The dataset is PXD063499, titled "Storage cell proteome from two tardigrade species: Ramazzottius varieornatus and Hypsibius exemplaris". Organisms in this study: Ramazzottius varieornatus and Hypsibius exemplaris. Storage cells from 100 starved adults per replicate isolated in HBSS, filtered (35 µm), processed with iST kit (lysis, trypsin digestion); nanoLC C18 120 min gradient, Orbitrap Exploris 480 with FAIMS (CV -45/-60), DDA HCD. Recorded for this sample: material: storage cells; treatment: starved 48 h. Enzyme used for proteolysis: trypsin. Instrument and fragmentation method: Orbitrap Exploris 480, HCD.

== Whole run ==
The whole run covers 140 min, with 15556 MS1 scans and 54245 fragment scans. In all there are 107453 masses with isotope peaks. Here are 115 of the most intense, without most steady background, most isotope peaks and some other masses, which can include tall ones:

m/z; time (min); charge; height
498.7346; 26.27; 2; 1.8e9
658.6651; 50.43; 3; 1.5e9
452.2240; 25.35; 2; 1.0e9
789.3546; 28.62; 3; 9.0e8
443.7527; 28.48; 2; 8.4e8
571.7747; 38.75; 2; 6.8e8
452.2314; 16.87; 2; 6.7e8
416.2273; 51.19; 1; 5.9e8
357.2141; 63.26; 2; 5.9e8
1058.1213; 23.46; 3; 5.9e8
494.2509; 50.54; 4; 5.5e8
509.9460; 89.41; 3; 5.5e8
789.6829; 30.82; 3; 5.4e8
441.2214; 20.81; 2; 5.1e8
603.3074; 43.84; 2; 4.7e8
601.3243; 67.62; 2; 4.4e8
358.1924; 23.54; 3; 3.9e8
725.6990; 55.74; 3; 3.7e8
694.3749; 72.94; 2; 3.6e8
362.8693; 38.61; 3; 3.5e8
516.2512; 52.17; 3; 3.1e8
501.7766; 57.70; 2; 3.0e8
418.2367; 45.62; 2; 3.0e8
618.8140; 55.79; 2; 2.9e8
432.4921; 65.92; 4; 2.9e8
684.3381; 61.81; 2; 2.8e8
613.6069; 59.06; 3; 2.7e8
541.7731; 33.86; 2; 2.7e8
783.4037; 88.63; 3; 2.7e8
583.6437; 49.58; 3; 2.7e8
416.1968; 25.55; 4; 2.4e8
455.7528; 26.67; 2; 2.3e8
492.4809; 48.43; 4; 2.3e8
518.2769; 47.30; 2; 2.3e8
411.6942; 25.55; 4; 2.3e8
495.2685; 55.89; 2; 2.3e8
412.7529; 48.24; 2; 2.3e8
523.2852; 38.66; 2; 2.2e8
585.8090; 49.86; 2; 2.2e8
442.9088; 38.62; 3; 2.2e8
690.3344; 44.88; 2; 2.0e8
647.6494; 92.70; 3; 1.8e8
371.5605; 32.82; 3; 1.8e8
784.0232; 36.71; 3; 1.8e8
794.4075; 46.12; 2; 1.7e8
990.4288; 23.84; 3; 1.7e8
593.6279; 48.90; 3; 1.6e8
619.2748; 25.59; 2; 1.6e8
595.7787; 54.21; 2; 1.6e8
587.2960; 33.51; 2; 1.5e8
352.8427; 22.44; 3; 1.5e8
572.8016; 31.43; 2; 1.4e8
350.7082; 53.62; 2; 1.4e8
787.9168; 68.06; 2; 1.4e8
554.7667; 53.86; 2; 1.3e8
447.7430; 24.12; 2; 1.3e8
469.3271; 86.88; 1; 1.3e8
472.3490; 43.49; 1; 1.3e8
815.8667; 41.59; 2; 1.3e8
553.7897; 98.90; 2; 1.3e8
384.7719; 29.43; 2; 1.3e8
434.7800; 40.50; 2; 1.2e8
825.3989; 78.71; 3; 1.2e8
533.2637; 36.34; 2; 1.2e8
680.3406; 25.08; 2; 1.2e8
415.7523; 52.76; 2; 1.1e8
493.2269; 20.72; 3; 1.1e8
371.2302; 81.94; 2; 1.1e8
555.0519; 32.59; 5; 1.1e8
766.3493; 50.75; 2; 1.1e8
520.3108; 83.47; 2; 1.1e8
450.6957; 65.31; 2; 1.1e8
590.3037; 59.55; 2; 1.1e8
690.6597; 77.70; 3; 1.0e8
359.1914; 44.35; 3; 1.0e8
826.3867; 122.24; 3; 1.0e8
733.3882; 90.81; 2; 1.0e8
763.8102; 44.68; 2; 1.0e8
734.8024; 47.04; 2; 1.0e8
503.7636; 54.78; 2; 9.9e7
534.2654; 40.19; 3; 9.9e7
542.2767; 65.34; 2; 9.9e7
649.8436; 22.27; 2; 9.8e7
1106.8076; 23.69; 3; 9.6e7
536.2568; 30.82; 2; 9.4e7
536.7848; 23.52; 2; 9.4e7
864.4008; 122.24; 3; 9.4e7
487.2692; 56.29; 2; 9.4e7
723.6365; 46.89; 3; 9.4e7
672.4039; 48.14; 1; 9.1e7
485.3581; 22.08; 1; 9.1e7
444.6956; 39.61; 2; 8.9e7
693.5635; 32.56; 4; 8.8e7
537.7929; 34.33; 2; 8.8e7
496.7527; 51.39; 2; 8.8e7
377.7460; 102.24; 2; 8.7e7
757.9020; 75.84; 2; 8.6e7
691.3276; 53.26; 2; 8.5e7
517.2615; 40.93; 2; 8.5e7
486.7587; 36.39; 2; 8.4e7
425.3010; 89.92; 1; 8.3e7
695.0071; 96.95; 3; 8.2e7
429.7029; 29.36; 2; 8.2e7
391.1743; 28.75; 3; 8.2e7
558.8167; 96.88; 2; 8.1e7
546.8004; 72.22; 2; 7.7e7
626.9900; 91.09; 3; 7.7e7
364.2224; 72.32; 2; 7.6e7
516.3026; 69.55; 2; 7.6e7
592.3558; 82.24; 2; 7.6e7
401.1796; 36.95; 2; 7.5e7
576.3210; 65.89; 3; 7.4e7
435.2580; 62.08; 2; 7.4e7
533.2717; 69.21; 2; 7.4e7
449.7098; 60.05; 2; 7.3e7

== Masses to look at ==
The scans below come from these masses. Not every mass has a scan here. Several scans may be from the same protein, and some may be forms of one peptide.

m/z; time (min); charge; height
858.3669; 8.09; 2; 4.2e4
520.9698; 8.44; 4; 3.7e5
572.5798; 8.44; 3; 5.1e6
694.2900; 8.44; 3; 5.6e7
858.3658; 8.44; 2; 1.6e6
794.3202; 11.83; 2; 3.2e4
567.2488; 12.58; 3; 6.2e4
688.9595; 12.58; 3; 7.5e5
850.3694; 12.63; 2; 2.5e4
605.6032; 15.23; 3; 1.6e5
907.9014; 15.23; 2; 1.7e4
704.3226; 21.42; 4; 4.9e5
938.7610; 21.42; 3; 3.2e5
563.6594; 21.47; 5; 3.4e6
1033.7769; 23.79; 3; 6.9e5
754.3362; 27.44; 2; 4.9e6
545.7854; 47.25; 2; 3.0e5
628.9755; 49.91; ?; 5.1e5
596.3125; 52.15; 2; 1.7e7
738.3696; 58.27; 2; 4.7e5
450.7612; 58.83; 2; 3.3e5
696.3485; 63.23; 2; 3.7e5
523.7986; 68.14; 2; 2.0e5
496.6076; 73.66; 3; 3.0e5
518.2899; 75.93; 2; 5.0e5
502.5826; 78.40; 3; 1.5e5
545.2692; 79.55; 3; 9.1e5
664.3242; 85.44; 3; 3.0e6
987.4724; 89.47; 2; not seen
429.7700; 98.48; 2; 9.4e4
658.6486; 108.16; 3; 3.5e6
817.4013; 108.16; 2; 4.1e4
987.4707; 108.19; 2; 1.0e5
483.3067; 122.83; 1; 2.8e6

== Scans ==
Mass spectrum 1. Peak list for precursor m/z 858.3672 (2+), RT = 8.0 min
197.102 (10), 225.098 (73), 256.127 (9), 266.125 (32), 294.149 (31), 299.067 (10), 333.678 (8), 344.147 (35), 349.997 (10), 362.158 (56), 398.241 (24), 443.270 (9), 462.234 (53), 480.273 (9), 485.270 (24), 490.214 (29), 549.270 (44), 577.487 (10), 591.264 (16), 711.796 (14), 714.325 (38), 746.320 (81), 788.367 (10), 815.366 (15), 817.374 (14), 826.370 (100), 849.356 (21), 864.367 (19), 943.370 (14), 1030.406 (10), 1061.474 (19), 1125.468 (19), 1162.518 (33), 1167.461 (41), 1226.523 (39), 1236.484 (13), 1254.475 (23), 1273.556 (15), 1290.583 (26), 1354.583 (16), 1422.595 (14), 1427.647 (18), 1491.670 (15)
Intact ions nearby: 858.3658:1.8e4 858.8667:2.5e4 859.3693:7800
Best hit: SHHQTSADSTDSPAM[Oxidation]K 99%
Protein: Uncharacterized protein (RvY_00942-1, A0A1D1UEJ7)
Peak assignments: 294.15 is y2 +M[Oxidation]K, 462.23 is y4 +PA, 549.27 is y5 +S, 1125.47 is y11, 1226.52 is y12 +T, 1354.58 is y13 +Q, 746.32 is y14^2 +H, 225.10 is b2 +SH, 362.16 is b3 +H, 490.21 is b4 +Q, 591.26 is b5 +T, 864.37 is b8 +SAD, 1167.46 is b11 +STD, 1254.48 is b12 +S, 1422.60 is b14 +PA, 711.80 is b14^2, 398.24 is y4-CH4SO, 485.27 is y5-CH4SO, 1061.47 is y11-CH4SO, 1162.52 is y12-CH4SO, 1290.58 is y13-CH4SO, 1427.65 is y14-CH4SO, 714.33 is y14-CH4SO^2, 344.15 is b3-H2O, 1236.48 is b12-H2O, 197.10 is a2, 826.37 is precursor-CH4SO^2, 849.36 is precursor-H2O^2, 256.13 is SPA internal, 266.13 is HQ internal

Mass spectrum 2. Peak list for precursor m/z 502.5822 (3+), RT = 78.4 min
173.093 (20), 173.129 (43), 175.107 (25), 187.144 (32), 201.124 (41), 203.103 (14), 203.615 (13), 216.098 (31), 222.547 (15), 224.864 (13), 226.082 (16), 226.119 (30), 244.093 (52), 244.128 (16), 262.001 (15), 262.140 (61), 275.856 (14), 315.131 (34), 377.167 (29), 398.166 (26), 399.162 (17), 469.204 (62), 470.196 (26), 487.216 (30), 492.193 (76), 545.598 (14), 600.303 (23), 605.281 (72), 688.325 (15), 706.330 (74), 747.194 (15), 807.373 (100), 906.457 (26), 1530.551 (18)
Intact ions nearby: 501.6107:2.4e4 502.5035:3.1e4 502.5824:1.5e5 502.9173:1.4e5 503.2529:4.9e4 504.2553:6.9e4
Best hit: NEATAIVTTIDDDK 99%
Protein: Uncharacterized protein (RvY_00942-1, A0A1D1UEJ7)
Peak assignments: 262.14 is y2 +DK, 377.17 is y3 +D, 492.19 is y4 +D, 605.28 is y5 +I, 706.33 is y6 +T, 807.37 is y7 +T, 906.46 is y8 +V, 244.09 is b2 +NE, 315.13 is b3 +A, 487.22 is b5 +TA, 600.30 is b6 +I, 244.13 is y2-H2O, 688.33 is y6-H2O, 226.08 is b2-H2O, 398.17 is b4-H2O, 469.20 is b5-H2O, 470.20 is b5-NH3, 216.10 is a2, 173.09 is AT internal, 173.13 is VT-CO internal, 175.11 is TT-CO internal, 201.12 is VT internal, 203.10 is TT internal

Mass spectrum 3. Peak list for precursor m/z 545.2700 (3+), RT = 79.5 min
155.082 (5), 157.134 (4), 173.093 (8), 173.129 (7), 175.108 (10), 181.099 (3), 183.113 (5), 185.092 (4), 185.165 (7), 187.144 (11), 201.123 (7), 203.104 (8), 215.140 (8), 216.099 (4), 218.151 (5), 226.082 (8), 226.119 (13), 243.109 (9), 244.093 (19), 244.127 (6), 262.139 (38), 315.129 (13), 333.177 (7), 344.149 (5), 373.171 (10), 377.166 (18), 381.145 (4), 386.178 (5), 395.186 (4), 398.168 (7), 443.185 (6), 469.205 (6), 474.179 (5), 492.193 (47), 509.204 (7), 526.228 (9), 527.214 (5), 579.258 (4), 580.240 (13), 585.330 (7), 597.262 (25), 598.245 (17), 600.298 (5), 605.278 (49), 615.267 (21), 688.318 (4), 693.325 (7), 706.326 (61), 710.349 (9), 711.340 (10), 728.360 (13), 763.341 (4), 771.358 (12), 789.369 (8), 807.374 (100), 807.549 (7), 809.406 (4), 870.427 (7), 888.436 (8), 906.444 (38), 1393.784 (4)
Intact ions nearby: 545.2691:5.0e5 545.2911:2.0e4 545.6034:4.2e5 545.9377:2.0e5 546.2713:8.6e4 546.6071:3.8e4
Compared with scan 2, the neutral mass is about 128.06 Da heavier. The peaks in common include that scan's y2, y3, y4, y5, y6, y7 and y8. Moved by the same mass: scan 2's b3 to 443.19 (b5 here), b5 to 615.27 (b7 here), b6 to 728.36 (b8 here).
Best hit: GANEATAIVTTIDDDK 99%
Protein: Uncharacterized protein (RvY_00942-1, A0A1D1UEJ7)
Peak assignments: 262.14 is y2 +DK, 377.17 is y3 +D, 492.19 is y4 +D, 605.28 is y5 +I, 706.33 is y6 +T, 807.37 is y7 +T, 906.44 is y8 +V, 243.11 is b3 +GAN, 443.19 is b5 +EA, 615.27 is b7 +TA, 728.36 is b8 +I, 244.13 is y2-H2O, 474.18 is y4-H2O, 688.32 is y6-H2O, 789.37 is y7-H2O, 395.19 is y7-H2O^2, 888.44 is y8-H2O, 226.08 is b3-NH3, 526.23 is b6-H2O, 527.21 is b6-NH3, 597.26 is b7-H2O, 598.25 is b7-NH3, 710.35 is b8-H2O, 711.34 is b8-NH3, 809.41 is b9-H2O, 155.08 is AT-H2O internal, 173.09 is AT internal, 173.13 is VT-CO internal, 175.11 is TT-CO internal, 183.11 is VT-H2O internal, 185.09 is TT-H2O internal, 187.14 is TI-CO internal, 201.12 is VT internal, 203.10 is TT internal, 215.14 is TI internal, 216.10 is NE-CO internal, 244.09 is NE internal, 315.13 is ANE internal, 373.17 is EATA internal

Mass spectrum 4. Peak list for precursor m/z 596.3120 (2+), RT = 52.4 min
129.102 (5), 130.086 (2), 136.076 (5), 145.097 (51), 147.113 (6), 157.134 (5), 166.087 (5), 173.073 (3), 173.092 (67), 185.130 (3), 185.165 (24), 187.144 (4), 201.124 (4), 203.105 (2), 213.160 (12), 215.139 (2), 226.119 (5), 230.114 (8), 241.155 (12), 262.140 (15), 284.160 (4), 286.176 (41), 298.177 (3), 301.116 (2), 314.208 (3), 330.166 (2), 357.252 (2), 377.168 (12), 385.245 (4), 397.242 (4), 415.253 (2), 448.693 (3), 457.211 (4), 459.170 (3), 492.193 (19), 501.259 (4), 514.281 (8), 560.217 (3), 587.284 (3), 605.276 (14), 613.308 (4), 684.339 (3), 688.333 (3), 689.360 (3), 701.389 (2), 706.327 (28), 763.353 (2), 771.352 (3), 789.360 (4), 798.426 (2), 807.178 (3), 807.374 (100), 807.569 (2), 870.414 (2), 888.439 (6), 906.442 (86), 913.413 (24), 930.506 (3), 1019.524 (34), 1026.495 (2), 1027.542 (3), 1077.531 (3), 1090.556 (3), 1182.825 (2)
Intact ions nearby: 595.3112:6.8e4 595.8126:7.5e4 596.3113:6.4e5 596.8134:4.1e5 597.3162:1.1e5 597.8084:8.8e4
Against scan 2, this peptide measures about 314.12 Da lighter. Shared peaks include that scan's y2, y3, y4, y5, y6, y7 and y8.
Best hit: TAIVTTIDDDK 99%
Protein: Uncharacterized protein (RvY_00942-1, A0A1D1UEJ7)
Peak assignments: 147.11 is y1 +K, 262.14 is y2 +D, 377.17 is y3 +D, 492.19 is y4 +D, 605.28 is y5 +I, 706.33 is y6 +T, 807.37 is y7 +T, 906.44 is y8 +V, 1019.52 is y9 +I, 1090.56 is y10 +A, 173.09 is b2 +TA, 286.18 is b3 +I, 385.25 is b4 +V, 129.10 is y1-H2O, 130.09 is y1-NH3, 789.36 is y7-H2O, 888.44 is y8-H2O, 501.26 is y9-H2O^2, 145.10 is a2, 357.25 is a4, 157.13 is AI-CO internal, 185.13 is AI internal, 185.17 is IV-CO internal, 187.14 is TI-CO internal, 201.12 is VT internal, 203.11 is TT internal, 213.16 is IV internal, 215.14 is TI internal, 314.21 is IVT internal, 330.17 is TID internal, 415.25 is IVTT internal, 459.17 is IDDD internal

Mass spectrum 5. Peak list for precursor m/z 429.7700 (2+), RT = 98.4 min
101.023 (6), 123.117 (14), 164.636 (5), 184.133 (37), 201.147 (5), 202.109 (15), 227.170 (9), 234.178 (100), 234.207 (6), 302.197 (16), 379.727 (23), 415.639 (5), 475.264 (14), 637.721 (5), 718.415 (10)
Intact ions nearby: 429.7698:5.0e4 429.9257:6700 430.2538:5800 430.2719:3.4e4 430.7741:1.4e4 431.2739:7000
Best hit: none found

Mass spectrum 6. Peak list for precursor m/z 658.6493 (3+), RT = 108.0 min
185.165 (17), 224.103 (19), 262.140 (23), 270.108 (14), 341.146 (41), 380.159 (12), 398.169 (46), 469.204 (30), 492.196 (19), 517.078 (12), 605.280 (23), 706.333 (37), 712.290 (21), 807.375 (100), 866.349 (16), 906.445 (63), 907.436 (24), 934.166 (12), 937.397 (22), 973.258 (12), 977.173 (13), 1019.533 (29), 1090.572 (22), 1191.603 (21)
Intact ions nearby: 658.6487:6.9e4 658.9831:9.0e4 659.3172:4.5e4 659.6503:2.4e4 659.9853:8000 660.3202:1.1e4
Compared with scan 3, the neutral mass is about 340.14 Da heavier. Recurring here: that scan's y2, y4, y5, y6, y7 and y8.
Best hit: [Gln->pyro-Glu]-QSAAGANEATAIVTTIDDDK 99%
Protein: Uncharacterized protein (RvY_00942-1, A0A1D1UEJ7)
Peak assignments: 262.14 is y2 +DK, 492.20 is y4 +DD, 605.28 is y5 +I, 706.33 is y6 +T, 807.38 is y7 +T, 906.45 is y8 +V, 1019.53 is y9 +I, 1090.57 is y10 +A, 1191.60 is y11 +T, 270.11 is b3 +[Gln->pyro-Glu]-QSA, 341.15 is b4 +A, 398.17 is b5 +G, 469.20 is b6 +A, 712.29 is b8 +NE, 380.16 is b5-H2O, 937.40 is b11-H2O

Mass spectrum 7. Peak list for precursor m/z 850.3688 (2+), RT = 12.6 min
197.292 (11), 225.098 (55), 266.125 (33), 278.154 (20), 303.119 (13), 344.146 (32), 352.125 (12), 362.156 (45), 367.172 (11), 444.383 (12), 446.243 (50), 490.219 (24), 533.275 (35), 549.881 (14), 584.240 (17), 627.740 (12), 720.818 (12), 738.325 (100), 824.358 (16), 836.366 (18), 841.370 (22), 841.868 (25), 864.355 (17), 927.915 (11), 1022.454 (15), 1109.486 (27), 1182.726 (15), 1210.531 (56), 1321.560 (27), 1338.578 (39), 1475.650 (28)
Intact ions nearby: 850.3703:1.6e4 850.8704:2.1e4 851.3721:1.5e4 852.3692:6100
Relative to scan 1, this peptide measures about 16.00 Da lighter. Recurring here: that scan's b2, b3, b4 and b8. Moved by the same mass: scan 1's y2 to 278.15, y4 to 446.24, y5 to 533.28, y11 to 1109.49, y12 to 1210.53.
Best hit: SHHQTSADSTDSPAMK 99%
Protein: Uncharacterized protein (RvY_00942-1, A0A1D1UEJ7)
Peak assignments: 278.15 is y2 +MK, 446.24 is y4 +PA, 533.28 is y5 +S, 836.37 is y8 +STD, 1022.45 is y10 +AD, 1109.49 is y11 +S, 1210.53 is y12 +T, 1338.58 is y13 +Q, 1475.65 is y14 +H, 738.33 is y14^2, 225.10 is b2 +SH, 362.16 is b3 +H, 490.22 is b4 +Q, 864.36 is b8, 584.24 is b11^2 +STD, 627.74 is b12^2 +S, 1321.56 is y13-NH3, 344.15 is b3-H2O, 841.37 is precursor-H2O^2, 841.87 is precursor-NH3^2, 266.13 is HQ internal, 367.17 is HQT internal

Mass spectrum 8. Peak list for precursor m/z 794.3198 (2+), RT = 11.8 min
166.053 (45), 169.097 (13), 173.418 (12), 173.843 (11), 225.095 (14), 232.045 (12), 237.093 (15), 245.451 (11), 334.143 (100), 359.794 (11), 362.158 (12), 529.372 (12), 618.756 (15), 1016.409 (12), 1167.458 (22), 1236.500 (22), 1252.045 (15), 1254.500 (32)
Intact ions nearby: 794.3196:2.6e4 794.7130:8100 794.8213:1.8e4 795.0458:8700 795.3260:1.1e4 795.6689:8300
Against scan 1, the neutral mass is about 128.09 Da lighter. The peaks in common include scan 1's b2, b3, b11 and b12. Moved by the same mass: that scan's y2 to 166.05 (y1 here), y4 to 334.14 (y3 here).
Best hit: SHHQTSADSTDSPAM[Oxidation] 90%
Protein: Uncharacterized protein (RvY_00942-1, A0A1D1UEJ7)
Peak assignments: 166.05 is y1 +M[Oxidation], 237.09 is y2 +A, 334.14 is y3 +P, 225.10 is b2 +SH, 362.16 is b3 +H, 1167.46 is b11, 1254.50 is b12 +S, 1236.50 is b12-H2O, 618.76 is b12-H2O^2, 169.10 is PA internal

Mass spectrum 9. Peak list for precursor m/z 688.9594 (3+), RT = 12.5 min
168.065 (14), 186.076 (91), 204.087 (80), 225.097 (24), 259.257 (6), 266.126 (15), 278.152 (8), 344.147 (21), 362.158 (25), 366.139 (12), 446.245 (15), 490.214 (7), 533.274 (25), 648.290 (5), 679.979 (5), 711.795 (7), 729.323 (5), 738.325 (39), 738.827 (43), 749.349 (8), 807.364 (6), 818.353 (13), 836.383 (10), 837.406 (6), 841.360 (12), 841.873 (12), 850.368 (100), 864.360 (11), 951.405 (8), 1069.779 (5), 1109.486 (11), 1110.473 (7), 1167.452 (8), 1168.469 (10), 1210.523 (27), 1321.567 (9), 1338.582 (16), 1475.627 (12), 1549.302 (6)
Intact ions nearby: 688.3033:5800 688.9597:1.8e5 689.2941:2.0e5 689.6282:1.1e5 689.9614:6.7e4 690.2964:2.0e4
Best hit: SHHQTSADSTDSPAMK + O-linked sugar of composition HexNAc1Hex1 (+365.132 Da) (site open) 90%
Protein: Uncharacterized protein (RvY_00942-1, A0A1D1UEJ7)
Peak assignments: 278.15 is y2 +MK, 446.25 is y4 +PA, 533.27 is y5 +S, 648.29 is y6 +D, 749.35 is y7 +T, 836.38 is y8 +S, 1109.49 is y11 +SAD, 1210.52 is y12 +T, 1338.58 is y13 +Q, 1475.63 is y14 +H, 738.33 is y14^2, 225.10 is b2 +SH, 362.16 is b3 +H, 490.21 is b4 +Q, 864.36 is b8, 951.41 is b9 +S, 1167.45 is b11 +TD, 711.80 is b14^2 +SPA, 1321.57 is y13-NH3, 729.32 is y14-H2O^2, 344.15 is b3-H2O, 168.07 is ox HexNAc-2H2O, 186.08 is ox HexNAc-H2O, 204.09 is ox HexNAc, 366.14 is ox HexHexNAc, 850.37 is Y0^2, 266.13 is HQ internal, 738.83 is y14^2 M+1

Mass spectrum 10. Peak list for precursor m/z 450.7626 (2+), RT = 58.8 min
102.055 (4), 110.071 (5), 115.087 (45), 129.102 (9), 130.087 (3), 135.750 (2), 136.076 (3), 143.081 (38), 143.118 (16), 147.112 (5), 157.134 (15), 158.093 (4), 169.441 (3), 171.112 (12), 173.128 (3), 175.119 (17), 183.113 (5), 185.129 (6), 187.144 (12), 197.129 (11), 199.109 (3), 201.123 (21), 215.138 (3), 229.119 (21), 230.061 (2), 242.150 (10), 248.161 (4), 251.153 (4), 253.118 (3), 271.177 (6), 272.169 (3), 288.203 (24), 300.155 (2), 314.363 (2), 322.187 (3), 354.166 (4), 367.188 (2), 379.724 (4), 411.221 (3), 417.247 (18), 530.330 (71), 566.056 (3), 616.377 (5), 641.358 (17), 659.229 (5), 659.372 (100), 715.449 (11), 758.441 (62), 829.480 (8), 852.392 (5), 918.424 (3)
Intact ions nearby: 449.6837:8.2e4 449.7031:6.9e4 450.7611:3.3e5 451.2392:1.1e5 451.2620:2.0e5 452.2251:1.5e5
Best hit: AAVELELR 99%
Protein: Uncharacterized protein (RvY_08992-1, A0A1D1VCE9)
Peak assignments: 175.12 is y1 +R, 288.20 is y2 +L, 417.25 is y3 +E, 530.33 is y4 +L, 659.37 is y5 +E, 758.44 is y6 +V, 379.72 is y6^2, 829.48 is y7 +A, 143.08 is b2 +AA, 242.15 is b3 +V, 158.09 is y1-NH3, 271.18 is y2-NH3, 641.36 is y5-H2O, 115.09 is a2, 143.12 is AV-CO internal, 171.11 is AV internal, 201.12 is VE-CO internal, 229.12 is VE internal, 300.16 is AVE internal, 102.06 is immonium E

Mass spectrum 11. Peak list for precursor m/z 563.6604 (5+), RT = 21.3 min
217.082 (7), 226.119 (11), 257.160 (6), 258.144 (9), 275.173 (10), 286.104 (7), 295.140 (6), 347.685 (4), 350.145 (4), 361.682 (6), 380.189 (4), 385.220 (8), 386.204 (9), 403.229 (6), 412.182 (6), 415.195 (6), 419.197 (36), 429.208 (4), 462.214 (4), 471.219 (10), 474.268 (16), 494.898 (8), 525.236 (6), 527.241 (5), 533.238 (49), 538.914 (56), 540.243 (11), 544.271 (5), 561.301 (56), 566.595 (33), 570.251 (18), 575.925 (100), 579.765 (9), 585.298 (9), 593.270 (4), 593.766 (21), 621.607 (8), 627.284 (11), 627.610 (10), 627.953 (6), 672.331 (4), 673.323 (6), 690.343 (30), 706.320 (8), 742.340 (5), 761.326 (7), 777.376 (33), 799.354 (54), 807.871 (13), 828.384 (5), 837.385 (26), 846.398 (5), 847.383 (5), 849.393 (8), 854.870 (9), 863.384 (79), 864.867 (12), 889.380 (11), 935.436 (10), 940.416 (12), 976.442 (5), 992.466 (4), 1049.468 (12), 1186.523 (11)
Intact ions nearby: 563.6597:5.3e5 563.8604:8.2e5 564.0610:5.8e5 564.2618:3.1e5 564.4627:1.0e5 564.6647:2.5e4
Best hit: VREAEHDPDHPQADQPGASSESAQQK 99%
Protein: Uncharacterized protein (RvY_00942-1, A0A1D1UEJ7)
Peak assignments: 275.17 is y2 +QK, 403.23 is y3 +Q, 474.27 is y4 +A, 561.30 is y5 +S, 690.34 is y6 +E, 777.38 is y7 +S, 935.44 is y9 +AS, 992.47 is y10 +G, 385.22 is b3 +VRE, 585.30 is b5 +AE, 361.68 is b6^2 +H, 837.39 is b7 +D, 419.20 is b7^2, 1049.47 is b9 +PD, 525.24 is b9^2, 1186.52 is b10 +H, 593.77 is b10^2, 706.32 is b12^2 +PQ, 471.22 is b12^3, 494.90 is b13^3 +A, 799.35 is b14^2 +D, 533.24 is b14^3, 863.38 is b15^2 +Q, 575.93 is b15^3, 940.42 is b17^2 +PG, 627.28 is b17^3, 257.16 is y2-H2O, 258.14 is y2-NH3, 386.20 is y3-NH3, 544.27 is y5-NH3, 672.33 is y6-H2O, 673.32 is y6-NH3, 380.19 is y7-H2O^2, 846.40 is y8-H2O, 854.87 is b15-NH3^2, 217.08 is SE internal, 226.12 is PQ internal, 350.15 is HDP internal, 412.18 is PQAD internal, 415.20 is SAQQ internal, 540.24 is PQADQ internal

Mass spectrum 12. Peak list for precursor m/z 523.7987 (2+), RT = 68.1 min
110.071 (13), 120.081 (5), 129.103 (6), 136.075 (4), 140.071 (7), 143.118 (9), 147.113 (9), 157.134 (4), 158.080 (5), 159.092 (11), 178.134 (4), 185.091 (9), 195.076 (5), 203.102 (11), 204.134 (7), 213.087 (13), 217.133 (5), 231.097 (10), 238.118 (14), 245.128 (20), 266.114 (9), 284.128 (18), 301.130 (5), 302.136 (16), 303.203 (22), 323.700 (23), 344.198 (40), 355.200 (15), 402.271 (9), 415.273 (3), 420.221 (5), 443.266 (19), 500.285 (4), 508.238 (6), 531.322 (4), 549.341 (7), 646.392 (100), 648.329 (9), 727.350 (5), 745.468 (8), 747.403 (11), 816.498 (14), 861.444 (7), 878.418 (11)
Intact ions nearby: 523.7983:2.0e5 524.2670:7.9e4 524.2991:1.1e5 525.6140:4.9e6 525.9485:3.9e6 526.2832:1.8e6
Best hit: ETAVPFVVGK 99%
Protein: Peptidase M1 leukotriene A4 hydrolase/aminopeptidase C-terminal domain-containing protein (RvY_12754-1, A0A1D1VT66)
Peak assignments: 147.11 is y1 +K, 204.13 is y2 +G, 303.20 is y3 +V, 402.27 is y4 +V, 549.34 is y5 +F, 646.39 is y6 +P, 323.70 is y6^2, 816.50 is y8 +AV, 231.10 is b2 +ET, 302.14 is b3 +A, 129.10 is y1-H2O, 213.09 is b2-H2O, 203.10 is a2, 217.13 is PF-CO internal, 245.13 is PF internal, 344.20 is VPF internal, 443.27 is VPFV internal, 500.29 is PFVVG internal, 120.08 is immonium F

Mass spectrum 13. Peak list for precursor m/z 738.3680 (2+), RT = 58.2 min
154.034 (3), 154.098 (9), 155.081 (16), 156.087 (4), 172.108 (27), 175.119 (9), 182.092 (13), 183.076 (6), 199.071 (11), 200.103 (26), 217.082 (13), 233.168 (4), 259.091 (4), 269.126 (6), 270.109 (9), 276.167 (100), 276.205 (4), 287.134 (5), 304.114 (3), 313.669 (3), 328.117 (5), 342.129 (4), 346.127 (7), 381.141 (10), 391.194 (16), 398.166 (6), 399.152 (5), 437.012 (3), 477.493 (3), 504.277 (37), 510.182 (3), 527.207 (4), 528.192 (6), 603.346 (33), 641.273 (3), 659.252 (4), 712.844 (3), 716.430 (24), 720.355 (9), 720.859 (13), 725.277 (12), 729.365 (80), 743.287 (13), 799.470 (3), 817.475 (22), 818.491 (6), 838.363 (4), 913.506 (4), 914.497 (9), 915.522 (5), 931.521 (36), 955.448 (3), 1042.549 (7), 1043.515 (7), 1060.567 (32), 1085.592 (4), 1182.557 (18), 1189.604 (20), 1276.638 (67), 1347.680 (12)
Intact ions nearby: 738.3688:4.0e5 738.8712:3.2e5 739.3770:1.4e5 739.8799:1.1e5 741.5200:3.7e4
Best hit: QASEENTLVLDTR 99%
Protein: Peptidase M1 leukotriene A4 hydrolase/aminopeptidase C-terminal domain-containing protein (RvY_12754-1, A0A1D1VT66)
Peak assignments: 175.12 is y1 +R, 276.17 is y2 +T, 391.19 is y3 +D, 504.28 is y4 +L, 603.35 is y5 +V, 716.43 is y6 +L, 817.48 is y7 +T, 931.52 is y8 +N, 1060.57 is y9 +E, 1189.60 is y10 +E, 1276.64 is y11 +S, 1347.68 is y12 +A, 200.10 is b2 +QA, 287.13 is b3 +S, 799.47 is y7-H2O, 913.51 is y8-H2O, 914.50 is y8-NH3, 1042.55 is y9-H2O, 182.09 is b2-H2O, 183.08 is b2-NH3, 269.13 is b3-H2O, 270.11 is b3-NH3, 398.17 is b4-H2O, 399.15 is b4-NH3, 527.21 is b5-H2O, 528.19 is b5-NH3, 743.29 is b7-NH3, 1182.56 is b11-H2O, 172.11 is a2, 729.37 is precursor-H2O^2, 199.07 is SE-H2O internal, 217.08 is SE internal, 259.09 is EE internal, 328.12 is SEE-H2O internal, 346.13 is SEE internal

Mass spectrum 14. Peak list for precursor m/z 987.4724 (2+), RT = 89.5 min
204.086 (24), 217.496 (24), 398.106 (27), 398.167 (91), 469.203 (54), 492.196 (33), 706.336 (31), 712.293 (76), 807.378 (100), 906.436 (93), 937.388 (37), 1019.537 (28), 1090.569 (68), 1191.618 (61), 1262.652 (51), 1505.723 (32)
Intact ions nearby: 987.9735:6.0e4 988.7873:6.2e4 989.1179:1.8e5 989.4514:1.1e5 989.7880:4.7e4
Same neutral mass as scan 6, in a different charge state, but 18 min earlier. The peaks in common include that scan's b8, y4, y6, y7, y8, y9, y10 and y11.
Best hit: [Gln->pyro-Glu]-QSAAGANEATAIVTTIDDDK 99%
Protein: Uncharacterized protein (RvY_00942-1, A0A1D1UEJ7)
Peak assignments: 492.20 is y4, 706.34 is y6 +TI, 807.38 is y7 +T, 906.44 is y8 +V, 1019.54 is y9 +I, 1090.57 is y10 +A, 1191.62 is y11 +T, 1262.65 is y12 +A, 1505.72 is y14 +NE, 398.17 is b5, 469.20 is b6 +A, 712.29 is b8 +NE, 937.39 is b11-H2O

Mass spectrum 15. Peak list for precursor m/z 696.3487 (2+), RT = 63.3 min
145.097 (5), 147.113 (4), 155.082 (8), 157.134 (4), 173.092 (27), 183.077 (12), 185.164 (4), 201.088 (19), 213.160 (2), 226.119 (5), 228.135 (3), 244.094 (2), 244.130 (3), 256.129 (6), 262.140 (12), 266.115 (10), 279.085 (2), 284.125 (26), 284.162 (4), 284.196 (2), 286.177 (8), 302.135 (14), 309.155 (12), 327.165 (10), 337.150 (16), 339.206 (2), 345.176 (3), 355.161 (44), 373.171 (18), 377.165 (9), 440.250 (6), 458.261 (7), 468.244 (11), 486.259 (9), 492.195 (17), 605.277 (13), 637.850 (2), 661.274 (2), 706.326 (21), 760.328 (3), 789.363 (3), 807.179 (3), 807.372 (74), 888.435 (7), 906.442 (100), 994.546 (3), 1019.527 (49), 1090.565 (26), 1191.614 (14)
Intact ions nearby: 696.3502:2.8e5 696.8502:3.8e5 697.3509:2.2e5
Against scan 2, the neutral mass is about 114.04 Da lighter. Recurring here: scan 2's y2, y3, y4, y5, y6, y7 and y8. Moved by the same mass: that scan's b3 to 201.09 (b2 here), b5 to 373.17 (b4 here), b6 to 486.26 (b5 here).
Best hit: EATAIVTTIDDDK 99%
Protein: Uncharacterized protein (RvY_00942-1, A0A1D1UEJ7)
Peak assignments: 147.11 is y1 +K, 262.14 is y2 +D, 377.17 is y3 +D, 492.20 is y4 +D, 605.28 is y5 +I, 706.33 is y6 +T, 807.37 is y7 +T, 906.44 is y8 +V, 1019.53 is y9 +I, 1090.57 is y10 +A, 1191.61 is y11 +T, 201.09 is b2 +EA, 302.14 is b3 +T, 373.17 is b4 +A, 486.26 is b5 +I, 244.13 is y2-H2O, 789.36 is y7-H2O, 888.44 is y8-H2O, 183.08 is b2-H2O, 284.13 is b3-H2O, 355.16 is b4-H2O, 468.24 is b5-H2O, 173.09 is a2, 345.18 is a4, 458.26 is a5, 185.16 is IV-CO internal, 213.16 is IV internal, 284.20 is AIV internal, 286.18 is TAI internal

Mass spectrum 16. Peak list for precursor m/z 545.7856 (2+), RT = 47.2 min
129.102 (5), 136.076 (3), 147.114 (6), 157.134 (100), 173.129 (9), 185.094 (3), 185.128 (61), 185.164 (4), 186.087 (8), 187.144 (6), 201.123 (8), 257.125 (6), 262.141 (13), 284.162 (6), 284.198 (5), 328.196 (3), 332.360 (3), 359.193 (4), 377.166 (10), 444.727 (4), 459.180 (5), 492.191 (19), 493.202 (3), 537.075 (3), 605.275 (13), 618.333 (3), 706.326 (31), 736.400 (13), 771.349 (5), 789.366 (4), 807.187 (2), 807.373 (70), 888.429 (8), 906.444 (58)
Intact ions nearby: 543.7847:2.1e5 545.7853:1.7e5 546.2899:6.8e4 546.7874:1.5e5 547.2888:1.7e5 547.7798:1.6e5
Relative to scan 4, the neutral mass is about 101.05 Da lighter. Shared peaks include that scan's y1, y2, y3, y4, y5, y6, y7 and y8. Shifted by that mass: scan 4's b3 to 185.13 (b2 here), b4 to 284.20 (b3 here).
Best hit: AIVTTIDDDK 99%
Protein: Uncharacterized protein (RvY_00942-1, A0A1D1UEJ7)
Peak assignments: 147.11 is y1 +K, 262.14 is y2 +D, 377.17 is y3 +D, 492.19 is y4 +D, 605.28 is y5 +I, 706.33 is y6 +T, 807.37 is y7 +T, 906.44 is y8 +V, 185.13 is b2 +AI, 284.20 is b3 +V, 129.10 is y1-H2O, 789.37 is y7-H2O, 888.43 is y8-H2O, 444.73 is y8-H2O^2, 157.13 is a2, 173.13 is VT-CO internal, 201.12 is VT internal

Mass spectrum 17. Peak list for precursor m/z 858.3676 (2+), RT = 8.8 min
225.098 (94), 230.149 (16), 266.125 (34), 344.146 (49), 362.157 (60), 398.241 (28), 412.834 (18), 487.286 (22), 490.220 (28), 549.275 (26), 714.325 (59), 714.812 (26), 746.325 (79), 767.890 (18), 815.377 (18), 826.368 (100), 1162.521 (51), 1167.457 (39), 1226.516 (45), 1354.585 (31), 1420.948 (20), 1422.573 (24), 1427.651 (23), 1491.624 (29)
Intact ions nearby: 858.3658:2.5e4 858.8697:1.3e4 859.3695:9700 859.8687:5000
The same precursor as scan 1. Shared peaks include scan 1's b3, b4, b11, b14, y5, y12, y13 and y14^2.
Best hit: SHHQTSADSTDSPAM[Oxidation]K 90%
Protein: Uncharacterized protein (RvY_00942-1, A0A1D1UEJ7)
Peak assignments: 549.28 is y5, 1226.52 is y12, 1354.59 is y13 +Q, 1491.62 is y14 +H, 746.33 is y14^2, 225.10 is b2 +SH, 362.16 is b3 +H, 490.22 is b4 +Q, 1167.46 is b11, 1422.57 is b14 +SPA, 230.15 is y2-CH4SO, 398.24 is y4-CH4SO, 1162.52 is y12-CH4SO, 714.33 is y14-CH4SO^2, 344.15 is b3-H2O, 826.37 is precursor-CH4SO^2, 266.13 is HQ internal

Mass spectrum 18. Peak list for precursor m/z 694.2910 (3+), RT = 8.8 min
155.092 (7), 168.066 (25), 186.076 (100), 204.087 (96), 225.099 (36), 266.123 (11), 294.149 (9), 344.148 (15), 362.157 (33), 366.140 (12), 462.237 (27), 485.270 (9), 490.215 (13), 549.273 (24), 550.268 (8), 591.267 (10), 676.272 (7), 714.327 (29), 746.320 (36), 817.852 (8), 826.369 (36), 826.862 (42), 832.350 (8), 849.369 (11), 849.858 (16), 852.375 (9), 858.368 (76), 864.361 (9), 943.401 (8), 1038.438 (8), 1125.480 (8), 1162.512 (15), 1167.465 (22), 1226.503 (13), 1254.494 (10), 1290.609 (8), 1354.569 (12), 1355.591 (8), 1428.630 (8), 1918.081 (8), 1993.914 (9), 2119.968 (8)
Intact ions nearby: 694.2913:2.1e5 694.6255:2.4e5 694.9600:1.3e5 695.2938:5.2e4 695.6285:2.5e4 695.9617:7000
Best hit: SHHQTSADSTDSPAM[Oxidation]K and O-linked sugar of composition HexNAc1Hex1 (+365.132 Da), position not fixed by the fragments 90%
Protein: Uncharacterized protein (RvY_00942-1, A0A1D1UEJ7)
Peak assignments: 294.15 is y2 +M[Oxidation]K, 462.24 is y4 +PA, 549.27 is y5 +S, 852.38 is y8 +STD, 1038.44 is y10 +AD, 1125.48 is y11 +S, 1226.50 is y12 +T, 1354.57 is y13 +Q, 746.32 is y14^2 +H, 225.10 is b2 +SH, 362.16 is b3 +H, 490.22 is b4 +Q, 591.27 is b5 +T, 864.36 is b8 +SAD, 1167.47 is b11 +STD, 1254.49 is b12 +S, 676.27 is b13^2 +P, 485.27 is y5-CH4SO, 1162.51 is y12-CH4SO, 714.33 is y14-CH4SO^2, 344.15 is b3-H2O, 168.07 is ox HexNAc-2H2O, 186.08 is ox HexNAc-H2O, 204.09 is ox HexNAc, 366.14 is ox HexHexNAc, 858.37 is Y0^2, 266.12 is HQ internal

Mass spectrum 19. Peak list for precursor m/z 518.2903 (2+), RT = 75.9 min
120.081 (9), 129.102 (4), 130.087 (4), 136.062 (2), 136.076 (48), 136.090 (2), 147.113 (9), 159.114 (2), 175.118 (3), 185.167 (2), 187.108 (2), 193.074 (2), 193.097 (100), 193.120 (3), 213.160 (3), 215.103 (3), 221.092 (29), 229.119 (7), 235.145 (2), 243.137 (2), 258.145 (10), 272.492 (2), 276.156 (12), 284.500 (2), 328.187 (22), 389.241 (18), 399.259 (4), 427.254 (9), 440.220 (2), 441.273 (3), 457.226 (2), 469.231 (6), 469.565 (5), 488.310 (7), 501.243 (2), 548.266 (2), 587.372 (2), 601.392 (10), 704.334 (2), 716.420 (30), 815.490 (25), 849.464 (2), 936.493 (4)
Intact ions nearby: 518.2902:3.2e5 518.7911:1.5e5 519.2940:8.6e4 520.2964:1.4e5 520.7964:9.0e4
Best hit: GYVDLVIEK 99%
Protein: Peptidase M1 leukotriene A4 hydrolase/aminopeptidase C-terminal domain-containing protein (RvY_12754-1, A0A1D1VT66)
Peak assignments: 147.11 is y1 +K, 276.16 is y2 +E, 389.24 is y3 +I, 488.31 is y4 +V, 601.39 is y5 +L, 716.42 is y6 +D, 815.49 is y7 +V, 221.09 is b2 +GY, 548.27 is b5 +VDL, 129.10 is y1-H2O, 130.09 is y1-NH3, 258.15 is y2-H2O, 193.10 is a2, 185.17 is LV-CO internal, 187.11 is VD-CO internal, 213.16 is LV internal, 215.10 is VD internal, 229.12 is DL internal, 328.19 is VDL internal, 427.25 is VDLV internal, 441.27 is DLVI internal, 136.08 is immonium Y

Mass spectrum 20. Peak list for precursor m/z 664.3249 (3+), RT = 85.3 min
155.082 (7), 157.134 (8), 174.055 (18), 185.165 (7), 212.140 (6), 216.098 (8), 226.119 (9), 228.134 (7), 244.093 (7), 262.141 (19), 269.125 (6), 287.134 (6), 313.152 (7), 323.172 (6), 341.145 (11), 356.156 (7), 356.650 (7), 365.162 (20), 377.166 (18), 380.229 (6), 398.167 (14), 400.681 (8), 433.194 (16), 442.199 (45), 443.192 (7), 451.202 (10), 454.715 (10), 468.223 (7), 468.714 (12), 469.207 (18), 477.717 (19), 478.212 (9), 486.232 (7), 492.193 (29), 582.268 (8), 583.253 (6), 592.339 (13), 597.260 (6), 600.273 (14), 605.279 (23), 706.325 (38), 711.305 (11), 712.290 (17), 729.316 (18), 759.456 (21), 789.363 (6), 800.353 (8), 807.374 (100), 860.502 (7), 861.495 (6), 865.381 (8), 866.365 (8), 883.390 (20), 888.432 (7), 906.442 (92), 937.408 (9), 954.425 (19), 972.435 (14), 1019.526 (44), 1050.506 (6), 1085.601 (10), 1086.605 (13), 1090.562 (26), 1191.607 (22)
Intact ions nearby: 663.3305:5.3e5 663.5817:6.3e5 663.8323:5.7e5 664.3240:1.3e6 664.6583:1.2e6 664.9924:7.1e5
Against scan 14, the neutral mass is about 17.02 Da heavier. Recurring here: scan 14's y4, y6, y7, y8, y9, y10 and y11. Moved by the same mass: that scan's b6 to 486.23, b8 to 729.32.
Best hit: QSAAGANEATAIVTTIDDDK 99%
Protein: Uncharacterized protein (RvY_00942-1, A0A1D1UEJ7)
Peak assignments: 262.14 is y2 +DK, 377.17 is y3 +D, 492.19 is y4 +D, 605.28 is y5 +I, 706.33 is y6 +T, 807.37 is y7 +T, 906.44 is y8 +V, 1019.53 is y9 +I, 1090.56 is y10 +A, 1191.61 is y11 +T, 888.43 is y18^2, 216.10 is b2 +QS, 287.13 is b3 +A, 486.23 is b6 +AGA, 600.27 is b7 +N, 729.32 is b8 +E, 800.35 is b9 +A, 972.44 is b11 +TA, 789.36 is y7-H2O, 269.13 is b3-H2O, 341.15 is b4-NH3, 398.17 is b5-NH3, 468.22 is b6-H2O, 469.21 is b6-NH3, 582.27 is b7-H2O, 583.25 is b7-NH3, 711.31 is b8-H2O, 712.29 is b8-NH3, 883.39 is b10-H2O, 954.43 is b11-H2O, 244.09 is NE internal

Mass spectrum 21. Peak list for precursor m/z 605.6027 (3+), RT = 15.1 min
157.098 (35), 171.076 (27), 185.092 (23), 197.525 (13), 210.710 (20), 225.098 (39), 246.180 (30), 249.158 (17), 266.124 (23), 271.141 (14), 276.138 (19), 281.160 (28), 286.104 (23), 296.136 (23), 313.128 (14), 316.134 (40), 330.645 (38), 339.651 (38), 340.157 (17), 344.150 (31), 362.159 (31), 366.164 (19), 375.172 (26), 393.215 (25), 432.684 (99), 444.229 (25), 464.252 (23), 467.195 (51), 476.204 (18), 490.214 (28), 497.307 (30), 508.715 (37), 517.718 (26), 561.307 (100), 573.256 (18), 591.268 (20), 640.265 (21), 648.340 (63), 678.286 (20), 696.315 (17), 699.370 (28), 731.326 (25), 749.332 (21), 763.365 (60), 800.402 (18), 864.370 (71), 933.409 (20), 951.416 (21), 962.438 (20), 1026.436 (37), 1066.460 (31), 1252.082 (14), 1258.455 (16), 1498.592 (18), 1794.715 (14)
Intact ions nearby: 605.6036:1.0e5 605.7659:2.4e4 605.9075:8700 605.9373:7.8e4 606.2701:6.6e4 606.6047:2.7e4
Compared with scan 17, this peptide measures about 99.07 Da heavier. Shared peaks include scan 17's b2, b3 and b4. Moved by the same mass: scan 17's y5 to 648.34 (y6 here).
Best hit: SHHQTSADSTDSPAM[Oxidation]KV 99%
Protein: Uncharacterized protein (RvY_00942-1, A0A1D1UEJ7)
Peak assignments: 246.18 is y2 +KV, 393.22 is y3 +M[Oxidation], 464.25 is y4 +A, 561.31 is y5 +P, 281.16 is y5^2, 648.34 is y6 +S, 763.37 is y7 +D, 1066.46 is y10 +DST, 225.10 is b2 +SH, 362.16 is b3 +H, 490.21 is b4 +Q, 591.27 is b5 +T, 296.14 is b5^2, 678.29 is b6 +S, 339.65 is b6^2, 749.33 is b7 +A, 375.17 is b7^2, 864.37 is b8 +D, 432.68 is b8^2, 476.20 is b9^2 +S, 497.31 is y5-CH4SO, 249.16 is y5-CH4SO^2, 699.37 is y7-CH4SO, 344.15 is b3-H2O, 573.26 is b5-H2O, 330.65 is b6-H2O^2, 731.33 is b7-H2O, 366.16 is b7-H2O^2, 467.20 is b9-H2O^2, 517.72 is b10-H2O^2, 157.10 is SP-CO internal, 185.09 is SP internal, 266.12 is HQ internal, 276.14 is M[Oxidation]K internal, 316.13 is PAM[Oxidation] internal, 444.23 is PAM[Oxidation]K internal

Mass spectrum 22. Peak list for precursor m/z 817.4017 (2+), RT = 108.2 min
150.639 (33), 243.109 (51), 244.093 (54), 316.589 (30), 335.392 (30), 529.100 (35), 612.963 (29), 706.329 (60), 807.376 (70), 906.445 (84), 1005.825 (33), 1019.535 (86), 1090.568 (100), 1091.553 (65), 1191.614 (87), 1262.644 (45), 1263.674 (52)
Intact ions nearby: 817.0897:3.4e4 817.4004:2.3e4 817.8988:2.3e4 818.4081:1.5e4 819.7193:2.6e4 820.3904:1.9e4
Same neutral mass as scan 3, in a different charge state, but 29 min later. The peaks in common include that scan's b3, y6, y7 and y8.
Best hit: GANEATAIVTTIDDDK 99%
Protein: Uncharacterized protein (RvY_00942-1, A0A1D1UEJ7)
Peak assignments: 706.33 is y6, 807.38 is y7 +T, 906.45 is y8 +V, 1019.54 is y9 +I, 1090.57 is y10 +A, 1191.61 is y11 +T, 1262.64 is y12 +A, 243.11 is b3 +GAN, 244.09 is NE internal

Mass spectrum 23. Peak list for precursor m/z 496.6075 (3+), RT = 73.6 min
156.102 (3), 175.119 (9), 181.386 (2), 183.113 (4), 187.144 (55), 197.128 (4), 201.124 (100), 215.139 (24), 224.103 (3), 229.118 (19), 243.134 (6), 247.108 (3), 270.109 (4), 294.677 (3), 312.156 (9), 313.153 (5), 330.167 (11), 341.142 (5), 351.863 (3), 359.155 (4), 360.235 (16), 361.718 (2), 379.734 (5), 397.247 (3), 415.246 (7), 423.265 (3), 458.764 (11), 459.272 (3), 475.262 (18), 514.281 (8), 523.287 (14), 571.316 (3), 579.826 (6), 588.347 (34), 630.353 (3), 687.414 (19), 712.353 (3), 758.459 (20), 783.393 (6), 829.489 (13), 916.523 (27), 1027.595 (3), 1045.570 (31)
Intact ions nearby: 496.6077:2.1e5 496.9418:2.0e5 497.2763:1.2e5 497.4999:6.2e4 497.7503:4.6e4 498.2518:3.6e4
Best hit: DLTIESAAVLDGKR 99%
Protein: Peptidase M1 leukotriene A4 hydrolase/aminopeptidase C-terminal domain-containing protein (RvY_12754-1, A0A1D1VT66)
Peak assignments: 175.12 is y1 +R, 360.24 is y3 +GK, 475.26 is y4 +D, 588.35 is y5 +L, 294.68 is y5^2, 687.41 is y6 +V, 758.46 is y7 +A, 379.73 is y7^2, 829.49 is y8 +A, 415.25 is y8^2, 916.52 is y9 +S, 458.76 is y9^2, 1045.57 is y10 +E, 523.29 is y10^2, 579.83 is y11^2 +I, 630.35 is y12^2 +T, 229.12 is b2 +DL, 330.17 is b3 +T, 571.32 is y5-NH3, 514.28 is y10-H2O^2, 312.16 is b3-H2O, 712.35 is b7-H2O, 783.39 is b8-H2O, 201.12 is a2, 187.14 is LT-CO internal, 197.13 is LT-H2O internal, 215.14 is LT internal, 243.13 is IE internal, 359.16 is ESAA internal

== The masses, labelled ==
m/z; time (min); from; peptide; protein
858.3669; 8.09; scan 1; SHHQTSADSTDSPAM[Oxidation]K; Uncharacterized protein (A0A1D1UEJ7)
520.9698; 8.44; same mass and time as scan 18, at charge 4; SHHQTSADSTDSPAM[Oxidation]K plus O-linked sugar of composition HexNAc1Hex1 (+365.132 Da), site not determined; Uncharacterized protein (A0A1D1UEJ7)
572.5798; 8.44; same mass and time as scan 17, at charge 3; SHHQTSADSTDSPAM[Oxidation]K; Uncharacterized protein (A0A1D1UEJ7)
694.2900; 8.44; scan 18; SHHQTSADSTDSPAM[Oxidation]K, carrying O-linked sugar of composition HexNAc1Hex1 (+365.132 Da) at an undetermined site; Uncharacterized protein (A0A1D1UEJ7)
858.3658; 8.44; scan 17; SHHQTSADSTDSPAM[Oxidation]K; Uncharacterized protein (A0A1D1UEJ7)
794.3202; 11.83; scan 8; SHHQTSADSTDSPAM[Oxidation]; Uncharacterized protein (A0A1D1UEJ7)
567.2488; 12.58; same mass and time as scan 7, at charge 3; SHHQTSADSTDSPAMK; Uncharacterized protein (A0A1D1UEJ7)
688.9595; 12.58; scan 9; SHHQTSADSTDSPAMK plus O-linked sugar of composition HexNAc1Hex1 (+365.132 Da), site not determined; Uncharacterized protein (A0A1D1UEJ7)
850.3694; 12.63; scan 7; SHHQTSADSTDSPAMK; Uncharacterized protein (A0A1D1UEJ7)
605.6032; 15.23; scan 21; SHHQTSADSTDSPAM[Oxidation]KV; Uncharacterized protein (A0A1D1UEJ7)
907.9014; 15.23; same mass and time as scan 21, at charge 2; SHHQTSADSTDSPAM[Oxidation]KV; Uncharacterized protein (A0A1D1UEJ7)
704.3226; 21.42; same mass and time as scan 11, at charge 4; VREAEHDPDHPQADQPGASSESAQQK; Uncharacterized protein (A0A1D1UEJ7)
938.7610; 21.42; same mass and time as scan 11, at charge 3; VREAEHDPDHPQADQPGASSESAQQK; Uncharacterized protein (A0A1D1UEJ7)
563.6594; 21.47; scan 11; VREAEHDPDHPQADQPGASSESAQQK; Uncharacterized protein (A0A1D1UEJ7)
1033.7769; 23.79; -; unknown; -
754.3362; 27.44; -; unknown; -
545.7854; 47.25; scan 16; AIVTTIDDDK; Uncharacterized protein (A0A1D1UEJ7)
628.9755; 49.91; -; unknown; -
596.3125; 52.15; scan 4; TAIVTTIDDDK; Uncharacterized protein (A0A1D1UEJ7)
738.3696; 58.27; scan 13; QASEENTLVLDTR; Peptidase M1 leukotriene A4 hydrolase/aminopeptidase C-terminal domain-containing protein (A0A1D1VT66)
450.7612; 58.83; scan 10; AAVELELR; Uncharacterized protein (A0A1D1VCE9)
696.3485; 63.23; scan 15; EATAIVTTIDDDK; Uncharacterized protein (A0A1D1UEJ7)
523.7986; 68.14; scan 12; ETAVPFVVGK; Peptidase M1 leukotriene A4 hydrolase/aminopeptidase C-terminal domain-containing protein (A0A1D1VT66)
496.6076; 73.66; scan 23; DLTIESAAVLDGKR; Peptidase M1 leukotriene A4 hydrolase/aminopeptidase C-terminal domain-containing protein (A0A1D1VT66)
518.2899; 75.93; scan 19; GYVDLVIEK; Peptidase M1 leukotriene A4 hydrolase/aminopeptidase C-terminal domain-containing protein (A0A1D1VT66)
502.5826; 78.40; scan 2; NEATAIVTTIDDDK; Uncharacterized protein (A0A1D1UEJ7)
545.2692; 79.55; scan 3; GANEATAIVTTIDDDK; Uncharacterized protein (A0A1D1UEJ7)
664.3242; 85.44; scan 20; QSAAGANEATAIVTTIDDDK; Uncharacterized protein (A0A1D1UEJ7)
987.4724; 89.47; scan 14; [Gln->pyro-Glu]-QSAAGANEATAIVTTIDDDK; Uncharacterized protein (A0A1D1UEJ7)
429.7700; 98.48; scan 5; unknown; -
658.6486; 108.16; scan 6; [Gln->pyro-Glu]-QSAAGANEATAIVTTIDDDK; Uncharacterized protein (A0A1D1UEJ7)
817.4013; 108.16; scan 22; GANEATAIVTTIDDDK; Uncharacterized protein (A0A1D1UEJ7)
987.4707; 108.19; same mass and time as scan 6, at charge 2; [Gln->pyro-Glu]-QSAAGANEATAIVTTIDDDK; Uncharacterized protein (A0A1D1UEJ7)
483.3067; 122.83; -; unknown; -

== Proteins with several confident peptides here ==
- Scans 1, 2, 3, 4, 6, 7, 8, 9, 11, 14, 15, 16, 17, 18, 20, 21 and 22: 10 peptides of Uncharacterized protein (RvY_00942-1, A0A1D1UEJ7). These scans cover residues 29-90 of its 267 residues.
- Scans 12, 13, 19 and 23: 4 peptides of Peptidase M1 leukotriene A4 hydrolase/aminopeptidase C-terminal domain-containing protein (RvY_12754-1, A0A1D1VT66). These scans cover residues 109-154 of its 686 residues.